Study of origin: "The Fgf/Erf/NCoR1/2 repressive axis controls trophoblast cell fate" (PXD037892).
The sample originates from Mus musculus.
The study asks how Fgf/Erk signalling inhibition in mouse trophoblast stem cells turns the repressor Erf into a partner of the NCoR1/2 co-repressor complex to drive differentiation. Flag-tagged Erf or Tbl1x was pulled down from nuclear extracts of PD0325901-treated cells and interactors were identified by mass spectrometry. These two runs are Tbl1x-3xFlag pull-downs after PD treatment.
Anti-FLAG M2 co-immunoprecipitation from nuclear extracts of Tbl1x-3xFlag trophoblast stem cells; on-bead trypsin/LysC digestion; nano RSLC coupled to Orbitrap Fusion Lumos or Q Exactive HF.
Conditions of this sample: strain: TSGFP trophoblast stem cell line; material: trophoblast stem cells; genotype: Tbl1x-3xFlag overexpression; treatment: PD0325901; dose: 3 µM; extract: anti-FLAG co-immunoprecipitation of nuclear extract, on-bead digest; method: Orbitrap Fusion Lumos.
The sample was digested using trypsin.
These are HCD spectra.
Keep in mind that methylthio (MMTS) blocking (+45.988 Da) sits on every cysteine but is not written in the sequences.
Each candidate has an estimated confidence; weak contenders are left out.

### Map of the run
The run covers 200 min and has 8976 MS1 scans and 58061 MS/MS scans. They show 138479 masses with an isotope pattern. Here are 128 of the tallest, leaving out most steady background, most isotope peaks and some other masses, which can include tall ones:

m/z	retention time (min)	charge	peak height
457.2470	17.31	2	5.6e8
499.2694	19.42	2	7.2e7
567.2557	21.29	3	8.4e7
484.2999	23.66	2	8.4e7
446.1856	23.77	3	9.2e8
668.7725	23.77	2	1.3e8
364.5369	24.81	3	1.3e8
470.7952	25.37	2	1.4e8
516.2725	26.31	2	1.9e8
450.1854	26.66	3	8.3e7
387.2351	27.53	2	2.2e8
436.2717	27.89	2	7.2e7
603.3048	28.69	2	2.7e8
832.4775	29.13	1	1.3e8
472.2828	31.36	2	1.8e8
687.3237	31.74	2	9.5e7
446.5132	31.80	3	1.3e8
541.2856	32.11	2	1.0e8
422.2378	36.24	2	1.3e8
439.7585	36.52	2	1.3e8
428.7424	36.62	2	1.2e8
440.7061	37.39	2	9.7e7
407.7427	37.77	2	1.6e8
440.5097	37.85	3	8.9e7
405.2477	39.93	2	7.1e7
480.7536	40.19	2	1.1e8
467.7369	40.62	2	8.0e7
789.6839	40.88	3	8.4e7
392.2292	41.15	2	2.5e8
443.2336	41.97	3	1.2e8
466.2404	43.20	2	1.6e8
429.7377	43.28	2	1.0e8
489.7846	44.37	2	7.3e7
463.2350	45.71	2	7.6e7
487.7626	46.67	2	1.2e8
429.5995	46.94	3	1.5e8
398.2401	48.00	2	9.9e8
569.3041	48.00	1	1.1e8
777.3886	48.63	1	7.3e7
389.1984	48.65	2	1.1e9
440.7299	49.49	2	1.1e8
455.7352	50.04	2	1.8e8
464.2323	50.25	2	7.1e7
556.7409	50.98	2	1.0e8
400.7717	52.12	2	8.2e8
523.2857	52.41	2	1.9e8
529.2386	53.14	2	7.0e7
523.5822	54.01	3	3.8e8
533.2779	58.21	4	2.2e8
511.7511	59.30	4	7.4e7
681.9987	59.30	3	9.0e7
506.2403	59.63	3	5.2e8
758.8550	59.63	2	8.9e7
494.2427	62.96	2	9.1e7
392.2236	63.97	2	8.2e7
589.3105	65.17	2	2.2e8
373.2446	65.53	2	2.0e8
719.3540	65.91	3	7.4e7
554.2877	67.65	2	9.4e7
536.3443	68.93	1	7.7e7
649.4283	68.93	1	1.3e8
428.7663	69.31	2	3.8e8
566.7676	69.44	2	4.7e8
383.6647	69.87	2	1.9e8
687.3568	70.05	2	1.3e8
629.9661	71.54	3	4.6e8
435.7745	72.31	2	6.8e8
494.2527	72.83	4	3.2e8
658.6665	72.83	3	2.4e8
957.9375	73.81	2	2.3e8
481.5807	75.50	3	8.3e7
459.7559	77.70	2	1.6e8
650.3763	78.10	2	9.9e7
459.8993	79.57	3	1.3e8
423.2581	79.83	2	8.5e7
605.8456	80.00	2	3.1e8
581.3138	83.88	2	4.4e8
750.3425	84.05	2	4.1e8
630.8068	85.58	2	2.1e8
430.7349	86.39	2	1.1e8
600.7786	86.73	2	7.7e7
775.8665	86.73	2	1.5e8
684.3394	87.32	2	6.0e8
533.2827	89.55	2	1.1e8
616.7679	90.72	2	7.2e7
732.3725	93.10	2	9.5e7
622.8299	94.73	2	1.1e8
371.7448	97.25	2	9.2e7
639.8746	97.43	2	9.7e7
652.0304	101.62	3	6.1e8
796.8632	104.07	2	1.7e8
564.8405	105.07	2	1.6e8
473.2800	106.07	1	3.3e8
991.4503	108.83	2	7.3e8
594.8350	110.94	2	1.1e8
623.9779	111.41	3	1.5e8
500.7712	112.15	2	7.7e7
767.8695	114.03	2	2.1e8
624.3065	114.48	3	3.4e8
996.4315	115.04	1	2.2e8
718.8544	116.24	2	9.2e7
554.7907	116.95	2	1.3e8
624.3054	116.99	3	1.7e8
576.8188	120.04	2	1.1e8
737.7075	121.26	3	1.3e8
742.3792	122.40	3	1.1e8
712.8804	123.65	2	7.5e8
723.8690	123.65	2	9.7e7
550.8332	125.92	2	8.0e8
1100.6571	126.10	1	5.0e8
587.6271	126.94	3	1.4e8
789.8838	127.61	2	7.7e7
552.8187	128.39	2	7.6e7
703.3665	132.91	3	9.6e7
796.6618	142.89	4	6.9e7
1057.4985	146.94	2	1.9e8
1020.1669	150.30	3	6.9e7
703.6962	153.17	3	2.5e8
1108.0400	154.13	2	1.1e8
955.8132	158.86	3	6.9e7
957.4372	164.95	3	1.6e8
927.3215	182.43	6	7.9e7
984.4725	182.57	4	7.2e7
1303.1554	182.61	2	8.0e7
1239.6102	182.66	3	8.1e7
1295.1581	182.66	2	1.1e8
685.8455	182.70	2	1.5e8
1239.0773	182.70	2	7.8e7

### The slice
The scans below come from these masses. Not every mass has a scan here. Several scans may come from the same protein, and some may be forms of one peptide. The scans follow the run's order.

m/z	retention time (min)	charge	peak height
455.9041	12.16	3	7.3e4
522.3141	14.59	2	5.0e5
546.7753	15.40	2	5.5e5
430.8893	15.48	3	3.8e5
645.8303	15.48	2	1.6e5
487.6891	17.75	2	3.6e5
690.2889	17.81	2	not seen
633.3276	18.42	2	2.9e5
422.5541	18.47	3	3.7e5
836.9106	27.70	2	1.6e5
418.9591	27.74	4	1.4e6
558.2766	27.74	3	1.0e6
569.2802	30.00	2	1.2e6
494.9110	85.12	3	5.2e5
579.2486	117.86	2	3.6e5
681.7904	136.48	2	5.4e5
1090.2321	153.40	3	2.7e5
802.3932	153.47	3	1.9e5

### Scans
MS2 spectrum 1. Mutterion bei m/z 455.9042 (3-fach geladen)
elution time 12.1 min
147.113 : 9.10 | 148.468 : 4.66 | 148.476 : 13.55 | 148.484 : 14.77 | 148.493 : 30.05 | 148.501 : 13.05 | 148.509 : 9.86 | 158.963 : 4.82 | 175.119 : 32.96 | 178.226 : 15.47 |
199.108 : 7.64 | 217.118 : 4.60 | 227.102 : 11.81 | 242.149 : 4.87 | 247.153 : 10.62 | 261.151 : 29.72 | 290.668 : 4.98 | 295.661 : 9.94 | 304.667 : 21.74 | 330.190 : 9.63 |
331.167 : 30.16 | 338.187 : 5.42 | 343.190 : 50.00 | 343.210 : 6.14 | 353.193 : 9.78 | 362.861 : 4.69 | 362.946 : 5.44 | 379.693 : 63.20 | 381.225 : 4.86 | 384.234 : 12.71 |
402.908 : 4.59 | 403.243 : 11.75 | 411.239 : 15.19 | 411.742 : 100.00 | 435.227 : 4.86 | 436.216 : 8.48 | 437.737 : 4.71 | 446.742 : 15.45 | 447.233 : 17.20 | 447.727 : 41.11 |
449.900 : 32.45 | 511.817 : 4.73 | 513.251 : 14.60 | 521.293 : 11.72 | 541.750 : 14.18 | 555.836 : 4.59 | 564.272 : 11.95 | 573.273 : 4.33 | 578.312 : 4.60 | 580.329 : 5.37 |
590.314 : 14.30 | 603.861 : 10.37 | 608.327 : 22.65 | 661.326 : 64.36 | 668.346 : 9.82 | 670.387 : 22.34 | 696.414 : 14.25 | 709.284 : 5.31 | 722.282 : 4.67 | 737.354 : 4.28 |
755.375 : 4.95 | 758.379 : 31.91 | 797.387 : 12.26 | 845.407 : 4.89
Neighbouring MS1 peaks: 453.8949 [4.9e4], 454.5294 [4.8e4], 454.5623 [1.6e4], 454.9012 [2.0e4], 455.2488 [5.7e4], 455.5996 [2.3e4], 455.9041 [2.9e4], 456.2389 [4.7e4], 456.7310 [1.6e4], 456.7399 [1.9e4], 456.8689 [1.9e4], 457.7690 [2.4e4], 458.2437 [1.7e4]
Peptide: RLNHSPPQSSSR
How sure: 99%
Assignments:
  175.119 y1
  261.151 b4²⁺
  295.661 b5-H2O²⁺
  304.667 b5²⁺
  331.167 y6²⁺
  353.193 b6²⁺
  379.693 y7²⁺
  384.234 b3
  436.216 y4
  449.900 precursor-H2O³⁺
  521.293 b4
  564.272 y5
  580.329 a5
  590.314 b5-H2O
  608.327 b5
  661.326 y6
  758.379 y7
  845.407 y8

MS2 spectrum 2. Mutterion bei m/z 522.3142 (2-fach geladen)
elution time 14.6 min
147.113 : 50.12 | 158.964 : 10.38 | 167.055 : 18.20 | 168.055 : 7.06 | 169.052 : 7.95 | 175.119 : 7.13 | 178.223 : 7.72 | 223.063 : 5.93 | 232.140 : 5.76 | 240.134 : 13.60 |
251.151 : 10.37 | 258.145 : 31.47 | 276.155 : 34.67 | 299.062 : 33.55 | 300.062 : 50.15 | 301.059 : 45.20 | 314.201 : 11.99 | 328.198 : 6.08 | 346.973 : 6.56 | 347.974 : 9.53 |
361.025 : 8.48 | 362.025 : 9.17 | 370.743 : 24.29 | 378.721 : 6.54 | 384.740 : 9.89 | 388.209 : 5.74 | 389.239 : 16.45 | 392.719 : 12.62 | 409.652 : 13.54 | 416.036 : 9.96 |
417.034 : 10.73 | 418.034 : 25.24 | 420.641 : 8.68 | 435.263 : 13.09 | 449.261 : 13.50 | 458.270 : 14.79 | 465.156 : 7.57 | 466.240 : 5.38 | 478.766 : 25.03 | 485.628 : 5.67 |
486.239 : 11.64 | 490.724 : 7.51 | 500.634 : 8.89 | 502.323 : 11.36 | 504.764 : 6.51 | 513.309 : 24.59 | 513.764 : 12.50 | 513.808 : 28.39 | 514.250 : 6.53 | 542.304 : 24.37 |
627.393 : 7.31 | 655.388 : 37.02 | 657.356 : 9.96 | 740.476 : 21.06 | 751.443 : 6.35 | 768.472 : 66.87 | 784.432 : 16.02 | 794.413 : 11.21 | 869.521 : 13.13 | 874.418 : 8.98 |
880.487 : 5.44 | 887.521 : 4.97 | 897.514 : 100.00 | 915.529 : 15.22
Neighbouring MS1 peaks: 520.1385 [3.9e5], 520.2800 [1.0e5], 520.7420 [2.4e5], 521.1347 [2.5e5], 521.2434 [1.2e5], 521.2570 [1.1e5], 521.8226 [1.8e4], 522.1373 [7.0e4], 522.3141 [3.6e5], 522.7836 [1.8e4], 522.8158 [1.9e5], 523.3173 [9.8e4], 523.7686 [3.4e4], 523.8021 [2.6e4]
Peptide: RKQEILEK
How sure: 98%
Assignments:
  147.113 y1
  258.145 y2-H2O
  276.155 y2
  328.198 b5²⁺
  384.740 b6²⁺
  389.239 y3
  449.261 b7²⁺
  502.323 y4
  513.309 precursor-H2O²⁺
  513.808 precursor-H2O²⁺ iso1
  542.304 b4
  627.393 a5
  655.388 b5
  740.476 a6
  751.443 b6-NH3
  768.472 b6
  869.521 a7
  880.487 b7-NH3
  887.521 y7
  897.514 b7

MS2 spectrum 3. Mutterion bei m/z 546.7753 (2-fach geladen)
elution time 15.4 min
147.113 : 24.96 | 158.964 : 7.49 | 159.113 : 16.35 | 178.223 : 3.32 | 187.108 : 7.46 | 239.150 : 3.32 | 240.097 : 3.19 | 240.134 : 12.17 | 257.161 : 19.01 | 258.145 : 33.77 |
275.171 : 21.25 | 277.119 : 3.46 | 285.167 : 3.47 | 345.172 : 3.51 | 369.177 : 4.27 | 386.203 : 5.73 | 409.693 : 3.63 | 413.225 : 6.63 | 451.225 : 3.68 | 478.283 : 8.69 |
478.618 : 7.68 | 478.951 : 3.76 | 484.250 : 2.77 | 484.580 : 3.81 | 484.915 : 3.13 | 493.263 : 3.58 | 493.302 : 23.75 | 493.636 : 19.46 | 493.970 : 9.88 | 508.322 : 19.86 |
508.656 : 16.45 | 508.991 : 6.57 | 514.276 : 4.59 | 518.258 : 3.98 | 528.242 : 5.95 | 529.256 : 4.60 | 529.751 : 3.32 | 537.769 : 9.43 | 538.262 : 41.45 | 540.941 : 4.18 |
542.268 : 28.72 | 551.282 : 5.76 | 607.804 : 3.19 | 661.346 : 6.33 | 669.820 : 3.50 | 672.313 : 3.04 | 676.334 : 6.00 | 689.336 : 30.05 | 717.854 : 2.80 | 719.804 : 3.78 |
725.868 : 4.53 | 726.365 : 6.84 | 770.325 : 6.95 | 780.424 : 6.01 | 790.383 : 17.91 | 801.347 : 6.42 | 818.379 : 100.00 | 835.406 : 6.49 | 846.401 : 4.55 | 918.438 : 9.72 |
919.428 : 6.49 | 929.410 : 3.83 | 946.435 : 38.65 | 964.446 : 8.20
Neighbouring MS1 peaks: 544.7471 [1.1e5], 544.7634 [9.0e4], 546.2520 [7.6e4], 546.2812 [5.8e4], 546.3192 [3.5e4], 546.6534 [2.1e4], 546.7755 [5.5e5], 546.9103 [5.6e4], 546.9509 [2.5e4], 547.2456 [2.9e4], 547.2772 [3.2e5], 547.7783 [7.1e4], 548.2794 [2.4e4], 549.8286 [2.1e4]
Peptide: RQQEFEQK
How sure: 99%
Assignments:
  147.113 y1
  257.161 y2-H2O
  258.145 y2-NH3
  275.171 y2
  277.119 int EF
  285.167 b2
  345.172 b5²⁺
  386.203 y3-H2O
  409.693 b6²⁺
  413.225 b3
  514.276 a4
  537.769 precursor-H2O²⁺
  538.262 precursor-NH3²⁺
  542.268 b4
  551.282 y4
  661.346 a5
  672.313 b5-NH3
  689.336 b5
  790.383 a6
  801.347 b6-NH3
  818.379 b6
  918.438 y7-H2O
  929.410 b7-NH3
  946.435 b7

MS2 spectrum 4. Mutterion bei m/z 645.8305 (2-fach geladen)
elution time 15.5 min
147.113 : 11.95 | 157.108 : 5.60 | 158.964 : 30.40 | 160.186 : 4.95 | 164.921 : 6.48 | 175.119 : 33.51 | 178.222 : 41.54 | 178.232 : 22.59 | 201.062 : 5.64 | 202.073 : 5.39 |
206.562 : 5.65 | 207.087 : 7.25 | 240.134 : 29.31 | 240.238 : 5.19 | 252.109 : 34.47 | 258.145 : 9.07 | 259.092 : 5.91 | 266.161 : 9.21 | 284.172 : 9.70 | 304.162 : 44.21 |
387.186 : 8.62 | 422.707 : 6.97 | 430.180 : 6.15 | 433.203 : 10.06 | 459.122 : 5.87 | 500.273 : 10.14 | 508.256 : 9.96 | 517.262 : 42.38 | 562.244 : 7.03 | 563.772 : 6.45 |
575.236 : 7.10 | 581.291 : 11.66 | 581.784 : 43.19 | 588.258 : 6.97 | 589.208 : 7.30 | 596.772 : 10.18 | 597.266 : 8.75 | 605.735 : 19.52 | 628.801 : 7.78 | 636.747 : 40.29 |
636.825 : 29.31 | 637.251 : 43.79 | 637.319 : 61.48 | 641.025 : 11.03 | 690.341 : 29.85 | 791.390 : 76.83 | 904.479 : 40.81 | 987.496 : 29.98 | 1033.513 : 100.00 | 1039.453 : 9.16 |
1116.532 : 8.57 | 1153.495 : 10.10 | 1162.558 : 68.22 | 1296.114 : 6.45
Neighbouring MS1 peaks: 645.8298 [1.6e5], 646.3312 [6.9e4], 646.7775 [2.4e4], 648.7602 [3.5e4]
Peptide: KEELTKEEER
How sure: 99%
Assignments:
  157.108 y1-H2O
  175.119 y1
  240.134 b2-H2O
  258.145 b2
  259.092 int EE
  304.162 y2
  387.186 b3
  433.203 y3
  500.273 b4
  508.256 y8-H2O²⁺
  517.262 y8²⁺
  562.244 y4
  581.784 y9²⁺
  636.825 precursor-H2O²⁺
  637.319 precursor-NH3²⁺
  690.341 y5
  791.390 y6
  904.479 y7
  987.496 b8
  1033.513 y8
  1116.532 b9
  1162.558 y9

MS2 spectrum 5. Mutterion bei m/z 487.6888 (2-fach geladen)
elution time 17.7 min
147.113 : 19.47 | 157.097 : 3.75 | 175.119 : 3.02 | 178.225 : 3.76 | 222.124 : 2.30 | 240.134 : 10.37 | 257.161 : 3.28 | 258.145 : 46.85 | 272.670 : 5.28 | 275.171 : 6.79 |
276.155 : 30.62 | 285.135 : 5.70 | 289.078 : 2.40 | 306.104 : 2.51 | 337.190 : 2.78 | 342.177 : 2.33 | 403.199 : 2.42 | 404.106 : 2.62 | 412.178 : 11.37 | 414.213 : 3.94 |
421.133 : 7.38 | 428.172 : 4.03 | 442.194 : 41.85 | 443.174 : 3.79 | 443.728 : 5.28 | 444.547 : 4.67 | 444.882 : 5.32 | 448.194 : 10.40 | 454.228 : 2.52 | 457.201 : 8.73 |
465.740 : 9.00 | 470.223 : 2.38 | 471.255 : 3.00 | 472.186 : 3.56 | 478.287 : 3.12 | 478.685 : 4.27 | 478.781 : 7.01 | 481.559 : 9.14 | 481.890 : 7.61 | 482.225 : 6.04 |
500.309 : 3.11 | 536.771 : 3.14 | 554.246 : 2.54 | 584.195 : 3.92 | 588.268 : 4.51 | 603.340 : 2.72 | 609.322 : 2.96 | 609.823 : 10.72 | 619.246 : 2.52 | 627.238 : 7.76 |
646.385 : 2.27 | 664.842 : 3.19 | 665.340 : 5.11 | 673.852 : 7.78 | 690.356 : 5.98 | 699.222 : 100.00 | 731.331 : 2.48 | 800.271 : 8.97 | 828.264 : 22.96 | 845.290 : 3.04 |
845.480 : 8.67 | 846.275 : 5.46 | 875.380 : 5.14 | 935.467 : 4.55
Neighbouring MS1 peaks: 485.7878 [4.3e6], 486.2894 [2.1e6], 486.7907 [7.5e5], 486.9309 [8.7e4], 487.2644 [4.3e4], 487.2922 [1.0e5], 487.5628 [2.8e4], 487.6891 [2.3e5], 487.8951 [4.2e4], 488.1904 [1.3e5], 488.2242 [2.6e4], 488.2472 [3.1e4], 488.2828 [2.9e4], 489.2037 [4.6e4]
Peptide: CRDYDEK
How sure: 99%
Assignments:
  147.113 y1
  258.145 y2-H2O
  276.155 y2
  289.078 b2-NH3
  306.104 b2
  404.106 b3-NH3
  421.133 b3
  478.685 precursor-H2O²⁺
  554.246 y4
  584.195 b4
  699.222 b5
  800.271 a6
  828.264 b6

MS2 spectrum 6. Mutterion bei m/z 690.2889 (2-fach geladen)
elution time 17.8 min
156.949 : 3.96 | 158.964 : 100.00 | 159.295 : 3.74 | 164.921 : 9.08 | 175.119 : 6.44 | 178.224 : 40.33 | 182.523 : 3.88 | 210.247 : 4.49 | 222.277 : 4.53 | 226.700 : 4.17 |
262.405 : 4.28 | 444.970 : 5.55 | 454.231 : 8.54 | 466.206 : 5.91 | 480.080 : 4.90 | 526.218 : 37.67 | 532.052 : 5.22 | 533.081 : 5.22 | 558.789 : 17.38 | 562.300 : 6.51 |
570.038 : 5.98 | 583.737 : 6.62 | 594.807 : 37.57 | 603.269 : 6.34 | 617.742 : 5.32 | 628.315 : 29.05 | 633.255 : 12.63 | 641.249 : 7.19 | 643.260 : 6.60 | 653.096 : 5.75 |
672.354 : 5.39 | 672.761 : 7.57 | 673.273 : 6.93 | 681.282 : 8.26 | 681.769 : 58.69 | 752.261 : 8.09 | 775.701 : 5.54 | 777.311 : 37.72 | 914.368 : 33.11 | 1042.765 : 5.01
Peptide: NVDHHCPQNNR
How sure: 99%
Assignments:
  175.119 y1
  466.206 b4
  526.218 y8²⁺
  583.737 y9²⁺
  603.269 b5
  628.315 y5
  633.255 y10²⁺
  681.282 precursor-H2O²⁺
  681.769 precursor-NH3²⁺
  752.261 b6
  777.311 y6
  914.368 y7

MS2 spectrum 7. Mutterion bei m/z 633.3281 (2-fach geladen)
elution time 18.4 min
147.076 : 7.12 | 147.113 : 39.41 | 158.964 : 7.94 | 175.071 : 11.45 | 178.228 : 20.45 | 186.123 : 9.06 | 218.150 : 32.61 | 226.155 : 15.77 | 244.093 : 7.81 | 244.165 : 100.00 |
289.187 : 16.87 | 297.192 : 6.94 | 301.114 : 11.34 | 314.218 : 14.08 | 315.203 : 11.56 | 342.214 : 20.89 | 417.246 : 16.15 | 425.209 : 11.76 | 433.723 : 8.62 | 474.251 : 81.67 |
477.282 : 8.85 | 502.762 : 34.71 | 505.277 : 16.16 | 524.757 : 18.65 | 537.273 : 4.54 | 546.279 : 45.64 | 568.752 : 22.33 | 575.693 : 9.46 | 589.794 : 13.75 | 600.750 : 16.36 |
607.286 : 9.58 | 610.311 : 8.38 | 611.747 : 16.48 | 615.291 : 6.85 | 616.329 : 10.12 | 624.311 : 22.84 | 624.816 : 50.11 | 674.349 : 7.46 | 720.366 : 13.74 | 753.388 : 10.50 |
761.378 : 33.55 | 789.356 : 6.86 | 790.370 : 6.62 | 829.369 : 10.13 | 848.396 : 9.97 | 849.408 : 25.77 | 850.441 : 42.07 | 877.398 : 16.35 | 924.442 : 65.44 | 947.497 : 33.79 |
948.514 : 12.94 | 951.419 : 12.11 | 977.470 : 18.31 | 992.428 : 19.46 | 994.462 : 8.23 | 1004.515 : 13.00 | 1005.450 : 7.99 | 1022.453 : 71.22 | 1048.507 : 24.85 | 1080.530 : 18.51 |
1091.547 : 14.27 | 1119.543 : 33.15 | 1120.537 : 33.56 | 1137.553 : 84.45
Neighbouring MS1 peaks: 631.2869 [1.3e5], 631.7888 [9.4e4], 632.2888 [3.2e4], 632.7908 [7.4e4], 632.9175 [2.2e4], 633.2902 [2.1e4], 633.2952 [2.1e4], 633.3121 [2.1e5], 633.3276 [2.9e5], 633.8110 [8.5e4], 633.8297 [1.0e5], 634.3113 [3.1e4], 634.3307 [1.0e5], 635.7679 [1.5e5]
Peptide: KGGVYSQEQAAK
How sure: 99%
Assignments:
  147.113 y1
  186.123 b2
  218.150 y2
  289.187 y3
  314.218 a4
  342.214 b4
  417.246 y4
  425.209 b8²⁺
  477.282 a5
  505.277 b5
  524.757 b10²⁺
  624.816 precursor-NH3²⁺
  674.349 y6
  720.366 b7
  761.378 y7
  849.408 b8
  924.442 y8
  977.470 b9
  1048.507 b10
  1080.530 y10
  1119.543 b11
  1120.537 y11-NH3
  1137.553 y11
Probable second peptide in the scan: SSSGPPHETAAPK [z=2] - b2 175.071, y2 244.165, y3 315.203, y6 616.329, y7 753.388, y8 850.441, y9 947.497, b10 951.419, y10 1004.515, b11 1022.453, y11 1091.547

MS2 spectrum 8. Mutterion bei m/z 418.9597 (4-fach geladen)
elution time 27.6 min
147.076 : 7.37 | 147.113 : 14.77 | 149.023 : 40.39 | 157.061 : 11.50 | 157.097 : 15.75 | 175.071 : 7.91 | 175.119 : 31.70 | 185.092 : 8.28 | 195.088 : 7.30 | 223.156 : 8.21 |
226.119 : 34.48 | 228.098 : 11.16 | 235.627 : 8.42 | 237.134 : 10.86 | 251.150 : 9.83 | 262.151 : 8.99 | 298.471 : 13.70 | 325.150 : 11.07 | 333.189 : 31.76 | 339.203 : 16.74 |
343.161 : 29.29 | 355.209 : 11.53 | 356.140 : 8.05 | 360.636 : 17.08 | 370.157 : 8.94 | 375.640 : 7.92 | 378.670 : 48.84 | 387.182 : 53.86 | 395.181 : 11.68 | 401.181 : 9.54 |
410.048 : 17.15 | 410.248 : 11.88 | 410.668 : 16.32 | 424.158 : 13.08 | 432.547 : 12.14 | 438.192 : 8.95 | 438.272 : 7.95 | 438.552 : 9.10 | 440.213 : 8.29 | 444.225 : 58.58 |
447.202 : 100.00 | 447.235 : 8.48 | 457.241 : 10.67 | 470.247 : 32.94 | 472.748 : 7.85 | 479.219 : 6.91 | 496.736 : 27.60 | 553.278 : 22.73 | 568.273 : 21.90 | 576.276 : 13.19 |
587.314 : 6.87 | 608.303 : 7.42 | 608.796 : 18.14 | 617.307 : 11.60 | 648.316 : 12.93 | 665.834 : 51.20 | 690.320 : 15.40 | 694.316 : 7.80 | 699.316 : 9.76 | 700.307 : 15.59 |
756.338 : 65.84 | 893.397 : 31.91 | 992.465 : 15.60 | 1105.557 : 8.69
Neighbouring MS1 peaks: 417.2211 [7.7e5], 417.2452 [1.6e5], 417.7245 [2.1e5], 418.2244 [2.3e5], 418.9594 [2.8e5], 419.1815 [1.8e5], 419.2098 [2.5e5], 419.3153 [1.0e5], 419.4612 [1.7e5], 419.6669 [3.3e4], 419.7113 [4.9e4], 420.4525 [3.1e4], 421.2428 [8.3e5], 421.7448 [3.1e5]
Peptide: PSSAPQIVHGNDHASR
How sure: 99%
Assignments:
  147.076 int SS-CO
  157.061 int SS-H2O
  157.097 a2
  175.071 int SS
  175.119 y1
  185.092 b2
  195.088 int HG
  226.119 int PQ
  235.627 y4²⁺
  237.134 int VH
  262.151 y2
  298.471 y8³⁺
  325.150 b4-H2O
  333.189 y3
  339.203 int PQI
  343.161 b4
  370.157 y7-NH3²⁺
  378.670 y7²⁺
  424.158 int HGND
  438.192 y8-H2O²⁺
  438.272 int PQIV
  440.213 b5
  444.225 y12³⁺
  447.202 y8²⁺
  470.247 y4
  496.736 y9²⁺
  553.278 y10²⁺
  568.273 b6
  608.303 y11-H2O²⁺
  608.796 y11-NH3²⁺
  617.307 y11²⁺
  665.834 y12²⁺
  699.316 y6
  756.338 y7
  893.397 y8
  992.465 y9
  1105.557 y10

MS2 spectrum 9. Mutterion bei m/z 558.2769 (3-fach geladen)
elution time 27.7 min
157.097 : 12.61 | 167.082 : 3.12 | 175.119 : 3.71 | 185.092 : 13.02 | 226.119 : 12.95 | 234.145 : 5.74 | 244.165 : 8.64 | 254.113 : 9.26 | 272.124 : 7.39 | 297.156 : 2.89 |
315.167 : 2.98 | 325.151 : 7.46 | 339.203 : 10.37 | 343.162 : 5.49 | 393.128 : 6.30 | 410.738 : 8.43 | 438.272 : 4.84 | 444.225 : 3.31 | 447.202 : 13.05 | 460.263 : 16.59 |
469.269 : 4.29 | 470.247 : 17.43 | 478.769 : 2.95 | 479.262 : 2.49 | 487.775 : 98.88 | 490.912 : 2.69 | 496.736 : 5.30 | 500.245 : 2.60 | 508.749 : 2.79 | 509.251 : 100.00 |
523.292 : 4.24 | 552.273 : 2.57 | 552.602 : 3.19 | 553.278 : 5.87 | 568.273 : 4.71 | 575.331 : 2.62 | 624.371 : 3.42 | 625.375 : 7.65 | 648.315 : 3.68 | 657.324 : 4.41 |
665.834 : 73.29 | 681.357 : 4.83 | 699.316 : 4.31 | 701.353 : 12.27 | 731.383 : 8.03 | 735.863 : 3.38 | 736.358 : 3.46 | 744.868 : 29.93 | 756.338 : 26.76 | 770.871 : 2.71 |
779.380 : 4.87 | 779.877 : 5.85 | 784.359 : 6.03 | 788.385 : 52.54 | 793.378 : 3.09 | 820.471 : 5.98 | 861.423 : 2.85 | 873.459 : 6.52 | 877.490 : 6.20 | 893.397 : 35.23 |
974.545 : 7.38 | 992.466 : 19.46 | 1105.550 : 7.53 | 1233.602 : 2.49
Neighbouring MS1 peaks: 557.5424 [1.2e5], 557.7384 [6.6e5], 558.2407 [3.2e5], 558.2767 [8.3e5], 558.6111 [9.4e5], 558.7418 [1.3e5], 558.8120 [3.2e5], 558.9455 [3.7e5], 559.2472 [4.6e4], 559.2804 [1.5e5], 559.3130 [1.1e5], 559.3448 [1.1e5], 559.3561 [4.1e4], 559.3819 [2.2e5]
Same neutral mass as scan 8, at another charge and at about the same time. Recurring here: scan 8's y7, y8, y8²⁺, y9, y9²⁺, y10, y10²⁺ and y12²⁺.
Peptide: PSSAPQIVHGNDHASR
How sure: 99%
Assignments:
  157.097 a2
  167.082 b2-H2O
  175.119 y1
  185.092 b2
  226.119 int PQ
  254.113 b3-H2O
  272.124 b3
  297.156 int APQ
  315.167 a4
  325.151 b4-H2O
  339.203 int PQI
  343.162 b4
  438.272 int PQIV
  447.202 y8²⁺
  470.247 y4
  496.736 y9²⁺
  552.273 precursor-H2O³⁺
  552.602 precursor-NH3³⁺
  553.278 y10²⁺
  568.273 b6
  575.331 int PQIVH
  657.324 y12-NH3²⁺
  665.834 y12²⁺
  681.357 b7
  699.316 y6
  701.353 y13²⁺
  735.863 y14-H2O²⁺
  736.358 y14-NH3²⁺
  744.868 y14²⁺
  756.338 y7
  779.380 y15-H2O²⁺
  779.877 y15-NH3²⁺
  788.385 y15²⁺
  893.397 y8
  992.466 y9
  1105.550 y10
  1233.602 y11

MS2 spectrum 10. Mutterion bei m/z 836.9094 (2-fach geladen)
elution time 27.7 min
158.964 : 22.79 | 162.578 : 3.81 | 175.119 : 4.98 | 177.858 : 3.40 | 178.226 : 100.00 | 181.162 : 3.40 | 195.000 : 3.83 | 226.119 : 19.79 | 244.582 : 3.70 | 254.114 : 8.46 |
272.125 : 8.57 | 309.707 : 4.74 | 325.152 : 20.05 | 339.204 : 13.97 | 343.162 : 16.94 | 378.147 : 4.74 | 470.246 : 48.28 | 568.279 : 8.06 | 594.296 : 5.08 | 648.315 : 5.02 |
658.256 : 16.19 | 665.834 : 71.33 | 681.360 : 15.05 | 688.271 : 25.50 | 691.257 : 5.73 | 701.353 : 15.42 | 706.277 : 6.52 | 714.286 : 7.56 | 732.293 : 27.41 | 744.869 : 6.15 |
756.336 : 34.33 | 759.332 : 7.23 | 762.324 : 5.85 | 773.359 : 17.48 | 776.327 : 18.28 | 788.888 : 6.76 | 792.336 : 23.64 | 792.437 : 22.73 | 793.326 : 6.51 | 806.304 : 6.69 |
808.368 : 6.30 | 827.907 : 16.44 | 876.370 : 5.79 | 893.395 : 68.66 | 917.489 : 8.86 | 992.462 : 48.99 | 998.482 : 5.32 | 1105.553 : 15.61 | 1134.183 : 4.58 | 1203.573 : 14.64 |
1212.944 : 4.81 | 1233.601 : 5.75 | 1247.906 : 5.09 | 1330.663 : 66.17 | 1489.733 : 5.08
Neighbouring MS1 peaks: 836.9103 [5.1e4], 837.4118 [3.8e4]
The same neutral mass as scan 9, at another charge and at about the same time. The peaks in common include that scan's y7, y8, y9, y10, y11, y12²⁺, y13²⁺ and y14²⁺.
Peptide: PSSAPQIVHGNDHASR
How sure: 99%
Assignments:
  175.119 y1
  226.119 int PQ
  254.114 b3-H2O
  272.125 b3
  325.152 b4-H2O
  339.204 int PQI
  343.162 b4
  470.246 y4
  568.279 b6
  665.834 y12²⁺
  681.360 b7
  701.353 y13²⁺
  744.869 y14²⁺
  756.336 y7
  827.907 precursor-H2O²⁺
  876.370 y8-NH3
  893.395 y8
  917.489 b9
  992.462 y9
  1105.553 y10
  1203.573 b12
  1233.601 y11
  1330.663 y12

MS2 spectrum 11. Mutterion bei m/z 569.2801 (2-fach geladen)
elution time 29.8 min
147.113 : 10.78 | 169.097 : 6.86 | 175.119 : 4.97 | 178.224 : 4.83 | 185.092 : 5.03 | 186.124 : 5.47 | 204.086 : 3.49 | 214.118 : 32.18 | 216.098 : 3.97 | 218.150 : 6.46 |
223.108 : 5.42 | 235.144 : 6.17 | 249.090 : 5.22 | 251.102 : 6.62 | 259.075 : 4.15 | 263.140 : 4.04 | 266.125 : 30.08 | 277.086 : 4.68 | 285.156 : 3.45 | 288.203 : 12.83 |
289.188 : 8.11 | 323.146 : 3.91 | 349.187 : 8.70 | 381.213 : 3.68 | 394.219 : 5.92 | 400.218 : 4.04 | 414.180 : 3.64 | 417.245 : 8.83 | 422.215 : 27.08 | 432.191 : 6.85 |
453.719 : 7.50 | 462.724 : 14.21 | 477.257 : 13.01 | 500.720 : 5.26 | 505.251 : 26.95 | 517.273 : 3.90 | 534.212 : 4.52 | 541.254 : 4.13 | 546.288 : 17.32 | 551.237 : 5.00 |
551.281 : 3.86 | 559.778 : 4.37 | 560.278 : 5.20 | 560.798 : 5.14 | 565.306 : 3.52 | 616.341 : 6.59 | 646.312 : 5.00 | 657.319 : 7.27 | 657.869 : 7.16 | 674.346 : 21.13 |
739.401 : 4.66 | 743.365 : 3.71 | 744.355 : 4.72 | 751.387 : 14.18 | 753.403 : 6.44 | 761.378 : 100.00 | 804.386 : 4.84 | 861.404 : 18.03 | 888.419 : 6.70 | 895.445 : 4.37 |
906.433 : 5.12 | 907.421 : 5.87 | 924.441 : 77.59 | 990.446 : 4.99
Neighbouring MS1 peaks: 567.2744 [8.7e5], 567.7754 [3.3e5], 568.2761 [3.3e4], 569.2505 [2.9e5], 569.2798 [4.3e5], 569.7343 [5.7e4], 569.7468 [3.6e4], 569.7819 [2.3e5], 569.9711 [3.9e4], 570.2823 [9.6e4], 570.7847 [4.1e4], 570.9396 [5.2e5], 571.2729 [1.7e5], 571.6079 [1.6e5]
Compared with scan 7, the neutral mass is about 128.10 Da lighter. The peaks in common include that scan's y1, y2, y3, y4, y6, y7 and y8. Moved by the same mass: that scan's b4 to 214.118 (b3 here).
Peptide: GGVYSQEQAAK
How sure: 99%
Assignments:
  147.113 y1
  186.124 a3
  214.118 b3
  216.098 int SQ
  218.150 y2
  223.108 int YS-CO
  235.144 int VY-CO
  251.102 int YS
  263.140 int VY
  289.188 y3
  400.218 y4-NH3
  417.245 y4
  453.719 y8-H2O²⁺
  462.724 y8²⁺
  546.288 y5
  560.278 precursor-H2O²⁺
  657.319 y6-NH3
  674.346 y6
  743.365 y7-H2O
  744.355 y7-NH3
  761.378 y7
  906.433 y8-H2O
  907.421 y8-NH3
  924.441 y8

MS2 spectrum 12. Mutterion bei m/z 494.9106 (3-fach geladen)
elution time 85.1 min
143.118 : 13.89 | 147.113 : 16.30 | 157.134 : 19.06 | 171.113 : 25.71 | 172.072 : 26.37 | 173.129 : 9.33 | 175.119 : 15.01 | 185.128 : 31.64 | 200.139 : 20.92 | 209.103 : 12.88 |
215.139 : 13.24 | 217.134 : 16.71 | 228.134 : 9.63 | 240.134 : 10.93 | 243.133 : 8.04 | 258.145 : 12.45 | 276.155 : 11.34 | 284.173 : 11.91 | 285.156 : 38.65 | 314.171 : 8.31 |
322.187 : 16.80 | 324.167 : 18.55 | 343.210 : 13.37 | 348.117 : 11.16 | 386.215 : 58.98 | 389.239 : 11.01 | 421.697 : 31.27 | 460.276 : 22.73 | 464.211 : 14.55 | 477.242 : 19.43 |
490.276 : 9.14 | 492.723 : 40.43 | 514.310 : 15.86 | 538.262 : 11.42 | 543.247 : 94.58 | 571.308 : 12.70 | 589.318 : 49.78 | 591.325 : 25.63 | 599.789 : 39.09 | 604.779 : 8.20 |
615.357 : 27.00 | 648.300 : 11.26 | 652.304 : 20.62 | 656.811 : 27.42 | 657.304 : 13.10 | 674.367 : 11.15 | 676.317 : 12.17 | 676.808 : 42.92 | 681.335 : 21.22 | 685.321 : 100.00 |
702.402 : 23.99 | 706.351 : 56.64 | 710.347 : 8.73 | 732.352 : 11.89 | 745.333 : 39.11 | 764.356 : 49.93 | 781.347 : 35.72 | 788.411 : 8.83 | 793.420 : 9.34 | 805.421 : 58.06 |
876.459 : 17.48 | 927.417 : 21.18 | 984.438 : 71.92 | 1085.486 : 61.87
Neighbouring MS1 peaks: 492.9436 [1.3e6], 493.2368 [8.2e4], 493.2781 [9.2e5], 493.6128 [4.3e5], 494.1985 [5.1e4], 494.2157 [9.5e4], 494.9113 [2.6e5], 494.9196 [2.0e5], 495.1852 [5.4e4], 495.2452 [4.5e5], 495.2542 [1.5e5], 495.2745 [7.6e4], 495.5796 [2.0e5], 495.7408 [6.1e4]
Peptide: IGNLTGYCTKPNR
How sure: 99%
Assignments:
  143.118 a2
  171.113 b2
  172.072 int GN
  175.119 y1
  200.139 int NL-CO
  215.139 int LT
  228.134 int NL
  285.156 b3
  386.215 y3
  464.211 y7²⁺
  492.723 y8²⁺
  514.310 y4
  543.247 y9²⁺
  599.789 y10²⁺
  615.357 y5
  648.300 y11-NH3²⁺
  656.811 y11²⁺
  676.317 y12-H2O²⁺
  676.808 y12-NH3²⁺
  685.321 y12²⁺
  764.356 y6
  927.417 y7
  984.438 y8
  1085.486 y9

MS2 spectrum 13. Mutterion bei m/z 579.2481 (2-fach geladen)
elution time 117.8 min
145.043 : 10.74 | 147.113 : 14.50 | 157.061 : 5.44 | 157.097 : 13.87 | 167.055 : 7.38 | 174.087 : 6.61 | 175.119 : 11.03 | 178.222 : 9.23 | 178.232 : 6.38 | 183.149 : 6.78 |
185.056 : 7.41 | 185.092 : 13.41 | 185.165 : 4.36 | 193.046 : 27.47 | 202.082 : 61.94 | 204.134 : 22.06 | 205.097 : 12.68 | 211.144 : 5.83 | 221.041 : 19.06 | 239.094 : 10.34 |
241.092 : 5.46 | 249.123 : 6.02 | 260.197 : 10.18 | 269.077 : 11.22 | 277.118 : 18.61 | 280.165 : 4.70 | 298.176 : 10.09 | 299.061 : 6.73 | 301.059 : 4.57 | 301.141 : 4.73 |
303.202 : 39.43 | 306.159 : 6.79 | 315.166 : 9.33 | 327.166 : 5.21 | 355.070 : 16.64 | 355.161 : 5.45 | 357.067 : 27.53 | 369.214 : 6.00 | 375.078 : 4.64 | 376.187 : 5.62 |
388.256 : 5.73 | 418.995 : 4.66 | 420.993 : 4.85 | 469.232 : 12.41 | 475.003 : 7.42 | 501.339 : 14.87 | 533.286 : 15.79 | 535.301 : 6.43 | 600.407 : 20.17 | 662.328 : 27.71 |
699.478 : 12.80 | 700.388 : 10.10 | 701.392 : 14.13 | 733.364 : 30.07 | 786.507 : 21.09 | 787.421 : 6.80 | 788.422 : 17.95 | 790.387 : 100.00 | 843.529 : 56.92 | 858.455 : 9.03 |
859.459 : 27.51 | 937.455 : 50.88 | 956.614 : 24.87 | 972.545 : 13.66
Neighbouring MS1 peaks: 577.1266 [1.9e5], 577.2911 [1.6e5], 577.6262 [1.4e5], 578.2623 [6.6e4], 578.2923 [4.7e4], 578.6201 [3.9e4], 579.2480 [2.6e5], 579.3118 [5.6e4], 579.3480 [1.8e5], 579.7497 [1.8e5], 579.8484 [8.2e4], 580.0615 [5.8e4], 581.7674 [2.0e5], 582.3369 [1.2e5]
Peptide: ACFGAENLMR
How sure: 99%
Assignments:
  175.119 y1
  193.046 a2
  221.041 b2
  306.159 y2
  469.232 y8²⁺
  533.286 y4
  662.328 y5
  733.364 y6
  790.387 y7
  937.455 y8

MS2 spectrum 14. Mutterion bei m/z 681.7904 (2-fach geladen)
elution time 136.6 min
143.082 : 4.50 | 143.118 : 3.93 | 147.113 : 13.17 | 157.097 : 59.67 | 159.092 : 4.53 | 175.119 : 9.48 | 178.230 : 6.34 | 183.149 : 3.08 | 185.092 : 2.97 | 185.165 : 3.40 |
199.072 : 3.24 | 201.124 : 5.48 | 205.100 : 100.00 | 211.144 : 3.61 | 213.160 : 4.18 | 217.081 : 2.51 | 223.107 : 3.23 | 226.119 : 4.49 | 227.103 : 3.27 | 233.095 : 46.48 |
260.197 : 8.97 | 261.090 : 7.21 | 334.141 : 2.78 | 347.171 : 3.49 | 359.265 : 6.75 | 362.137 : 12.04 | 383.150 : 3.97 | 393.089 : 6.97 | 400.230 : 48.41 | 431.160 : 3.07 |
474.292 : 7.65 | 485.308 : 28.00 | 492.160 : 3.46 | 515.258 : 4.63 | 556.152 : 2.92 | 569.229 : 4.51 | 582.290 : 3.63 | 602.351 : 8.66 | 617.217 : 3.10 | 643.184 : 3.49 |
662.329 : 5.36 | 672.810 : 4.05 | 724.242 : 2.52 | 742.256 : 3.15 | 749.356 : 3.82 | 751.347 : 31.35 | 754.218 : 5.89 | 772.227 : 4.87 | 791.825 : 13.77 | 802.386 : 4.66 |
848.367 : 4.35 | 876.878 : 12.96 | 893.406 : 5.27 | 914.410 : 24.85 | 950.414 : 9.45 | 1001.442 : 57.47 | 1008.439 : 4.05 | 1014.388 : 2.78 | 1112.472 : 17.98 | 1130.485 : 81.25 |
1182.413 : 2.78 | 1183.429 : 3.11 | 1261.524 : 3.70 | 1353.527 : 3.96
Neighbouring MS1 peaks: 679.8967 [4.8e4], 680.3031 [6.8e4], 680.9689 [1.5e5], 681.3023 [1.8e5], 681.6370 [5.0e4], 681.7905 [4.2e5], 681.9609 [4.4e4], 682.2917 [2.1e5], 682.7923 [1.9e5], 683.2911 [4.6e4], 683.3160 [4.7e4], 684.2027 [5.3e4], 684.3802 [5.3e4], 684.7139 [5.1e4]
Peptide: TMESYCQDVLK
How sure: 99%
Assignments:
  147.113 y1
  185.165 int VL-CO
  199.072 int ES-H2O
  205.100 a2
  213.160 int VL
  217.081 int ES
  233.095 b2
  260.197 y2
  261.090 int ME
  334.141 a3
  359.265 y3
  362.137 b3
  393.089 int CQD
  431.160 b4-H2O
  474.292 y4
  492.160 int CQDV
  556.152 int YCQD
  602.351 y5
  751.347 y6
  914.410 y7
  1001.442 y8
  1112.472 y9-H2O
  1130.485 y9
  1261.524 y10

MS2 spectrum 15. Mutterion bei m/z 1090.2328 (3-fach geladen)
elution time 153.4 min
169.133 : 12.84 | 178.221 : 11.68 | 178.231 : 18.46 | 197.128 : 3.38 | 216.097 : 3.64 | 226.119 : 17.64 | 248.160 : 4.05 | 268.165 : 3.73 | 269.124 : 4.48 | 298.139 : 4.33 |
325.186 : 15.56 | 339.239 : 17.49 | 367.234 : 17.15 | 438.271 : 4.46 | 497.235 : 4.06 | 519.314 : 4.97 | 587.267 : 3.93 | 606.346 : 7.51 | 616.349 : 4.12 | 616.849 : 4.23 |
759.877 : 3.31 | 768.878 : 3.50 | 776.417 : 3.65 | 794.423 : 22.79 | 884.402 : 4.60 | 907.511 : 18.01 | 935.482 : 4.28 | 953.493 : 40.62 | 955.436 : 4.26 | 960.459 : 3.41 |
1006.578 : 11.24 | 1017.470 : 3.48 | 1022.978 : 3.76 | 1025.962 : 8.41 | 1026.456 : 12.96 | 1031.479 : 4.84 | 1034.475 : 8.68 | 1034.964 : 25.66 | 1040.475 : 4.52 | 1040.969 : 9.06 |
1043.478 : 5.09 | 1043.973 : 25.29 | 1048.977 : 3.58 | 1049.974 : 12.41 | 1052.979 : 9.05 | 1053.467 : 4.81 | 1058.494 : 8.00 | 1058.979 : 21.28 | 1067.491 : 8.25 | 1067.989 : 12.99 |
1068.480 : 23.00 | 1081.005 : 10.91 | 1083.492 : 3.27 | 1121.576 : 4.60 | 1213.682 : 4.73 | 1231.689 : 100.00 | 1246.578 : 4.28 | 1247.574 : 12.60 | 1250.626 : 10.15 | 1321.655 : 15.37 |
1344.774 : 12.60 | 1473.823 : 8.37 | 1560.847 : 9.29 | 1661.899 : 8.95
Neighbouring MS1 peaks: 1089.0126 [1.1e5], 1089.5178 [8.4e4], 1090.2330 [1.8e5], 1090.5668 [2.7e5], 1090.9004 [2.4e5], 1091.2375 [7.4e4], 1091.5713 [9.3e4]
Peptide: LGPVPSATTEPAEAQSATSELPQVLSTSTGLTK
How sure: 99%
Assignments:
  169.133 int PV-CO
  197.128 int PV
  216.097 int QS
  226.119 int PQ
  248.160 y2
  268.165 b3
  298.139 int EPA
  325.186 int PQV
  339.239 a4
  367.234 b4
  438.271 int LPQV
  497.235 int PAEAQ
  519.314 y5
  587.267 int PSATTE
  606.346 y6
  616.349 y12²⁺
  616.849 y12²⁺ iso1
  776.417 y8-H2O
  794.423 y8
  907.511 y9
  935.482 b10-H2O
  953.493 b10
  1006.578 y10
  1121.576 b12
  1213.682 y12-H2O
  1231.689 y12
  1250.626 b13
  1321.655 b14
  1344.774 y13
  1473.823 y14
  1560.847 y15
  1661.899 y16

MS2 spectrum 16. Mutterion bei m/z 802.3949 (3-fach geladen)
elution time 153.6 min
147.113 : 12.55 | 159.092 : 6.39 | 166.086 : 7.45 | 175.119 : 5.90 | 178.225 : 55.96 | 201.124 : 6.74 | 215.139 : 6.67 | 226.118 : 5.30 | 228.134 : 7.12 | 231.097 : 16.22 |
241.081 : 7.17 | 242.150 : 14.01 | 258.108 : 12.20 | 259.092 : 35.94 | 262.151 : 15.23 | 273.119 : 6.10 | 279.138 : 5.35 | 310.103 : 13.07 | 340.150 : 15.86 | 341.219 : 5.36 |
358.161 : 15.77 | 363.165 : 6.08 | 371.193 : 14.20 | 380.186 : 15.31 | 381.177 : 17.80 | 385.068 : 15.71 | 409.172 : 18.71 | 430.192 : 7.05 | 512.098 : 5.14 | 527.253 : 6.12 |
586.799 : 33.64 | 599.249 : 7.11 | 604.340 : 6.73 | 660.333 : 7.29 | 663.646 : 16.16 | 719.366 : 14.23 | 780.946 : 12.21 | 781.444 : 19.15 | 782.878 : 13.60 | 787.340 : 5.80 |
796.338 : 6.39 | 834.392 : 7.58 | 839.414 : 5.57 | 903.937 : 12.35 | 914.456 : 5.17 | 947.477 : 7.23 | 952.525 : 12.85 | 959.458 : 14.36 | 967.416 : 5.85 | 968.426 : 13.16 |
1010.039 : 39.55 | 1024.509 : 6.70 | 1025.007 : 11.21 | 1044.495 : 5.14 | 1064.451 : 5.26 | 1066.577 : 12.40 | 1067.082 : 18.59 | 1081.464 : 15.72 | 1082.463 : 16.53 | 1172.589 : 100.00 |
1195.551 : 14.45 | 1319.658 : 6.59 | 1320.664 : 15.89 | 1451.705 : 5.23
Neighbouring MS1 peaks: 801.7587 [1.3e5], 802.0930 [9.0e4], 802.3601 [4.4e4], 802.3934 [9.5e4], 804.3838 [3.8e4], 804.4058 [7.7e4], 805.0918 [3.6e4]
Peptide: EEVLQELNMFPQLDDEATRK
How sure: 99%
Assignments:
  147.113 y1
  231.097 a2
  241.081 b2-H2O
  259.092 b2
  340.150 b3-H2O
  341.219 int VLQ
  358.161 b3
  371.193 int LQE
  586.799 y10²⁺
  604.340 y5
  660.333 y11²⁺
  719.366 y6
  782.878 y13²⁺
  834.392 y7
  839.414 y14²⁺
  903.937 y15²⁺
  947.477 y8
  959.458 y16-NH3²⁺
  1024.509 y17²⁺
  1025.007 y17²⁺ iso1
  1172.589 y10
  1319.658 y11

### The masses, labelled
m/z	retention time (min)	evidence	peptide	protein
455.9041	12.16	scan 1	RLNHSPPQSSSR	Rbm26
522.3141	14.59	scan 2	RKQEILEK	Rbm26
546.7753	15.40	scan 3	RQQEFEQK	Gnl3l
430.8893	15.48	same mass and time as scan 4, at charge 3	KEELTKEEER	Rbm26
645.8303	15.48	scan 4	KEELTKEEER	Rbm26
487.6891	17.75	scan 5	CRDYDEK	Rbm26
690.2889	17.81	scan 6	NVDHHCPQNNR	Gnl3l
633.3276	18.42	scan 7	KGGVYSQEQAAK	Gnl3l
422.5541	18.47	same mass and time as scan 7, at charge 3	KGGVYSQEQAAK	Gnl3l
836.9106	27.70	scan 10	PSSAPQIVHGNDHASR	Gnl3l
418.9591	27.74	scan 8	PSSAPQIVHGNDHASR	Gnl3l
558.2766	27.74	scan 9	PSSAPQIVHGNDHASR	Gnl3l
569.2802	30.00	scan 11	GGVYSQEQAAK	Gnl3l
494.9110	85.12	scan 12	IGNLTGYCTKPNR	Gnl3l
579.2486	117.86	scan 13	ACFGAENLMR	Gnl3l
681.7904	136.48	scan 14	TMESYCQDVLK	Gnl3l
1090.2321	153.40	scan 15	LGPVPSATTEPAEAQSATSELPQVLSTSTGLTK	a variant or close relative of Rbm26
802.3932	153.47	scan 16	EEVLQELNMFPQLDDEATRK	Gnl3l

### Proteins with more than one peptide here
- Scans 1, 2, 4, 5 and 15: 5 peptides of RNA-binding protein 26 (Rbm26, Q6NZN0) or of its close relatives.
- Scans 3, 6, 7, 8, 9, 10, 11, 12, 13, 14 and 16: 9 peptides of Guanine nucleotide-binding protein-like 3-like protein (Gnl3l, Q6PGG6). These scans cover residues 33-48, 77-115, 223-232, 369-380, 477-489 and 498-508 of its 577 residues.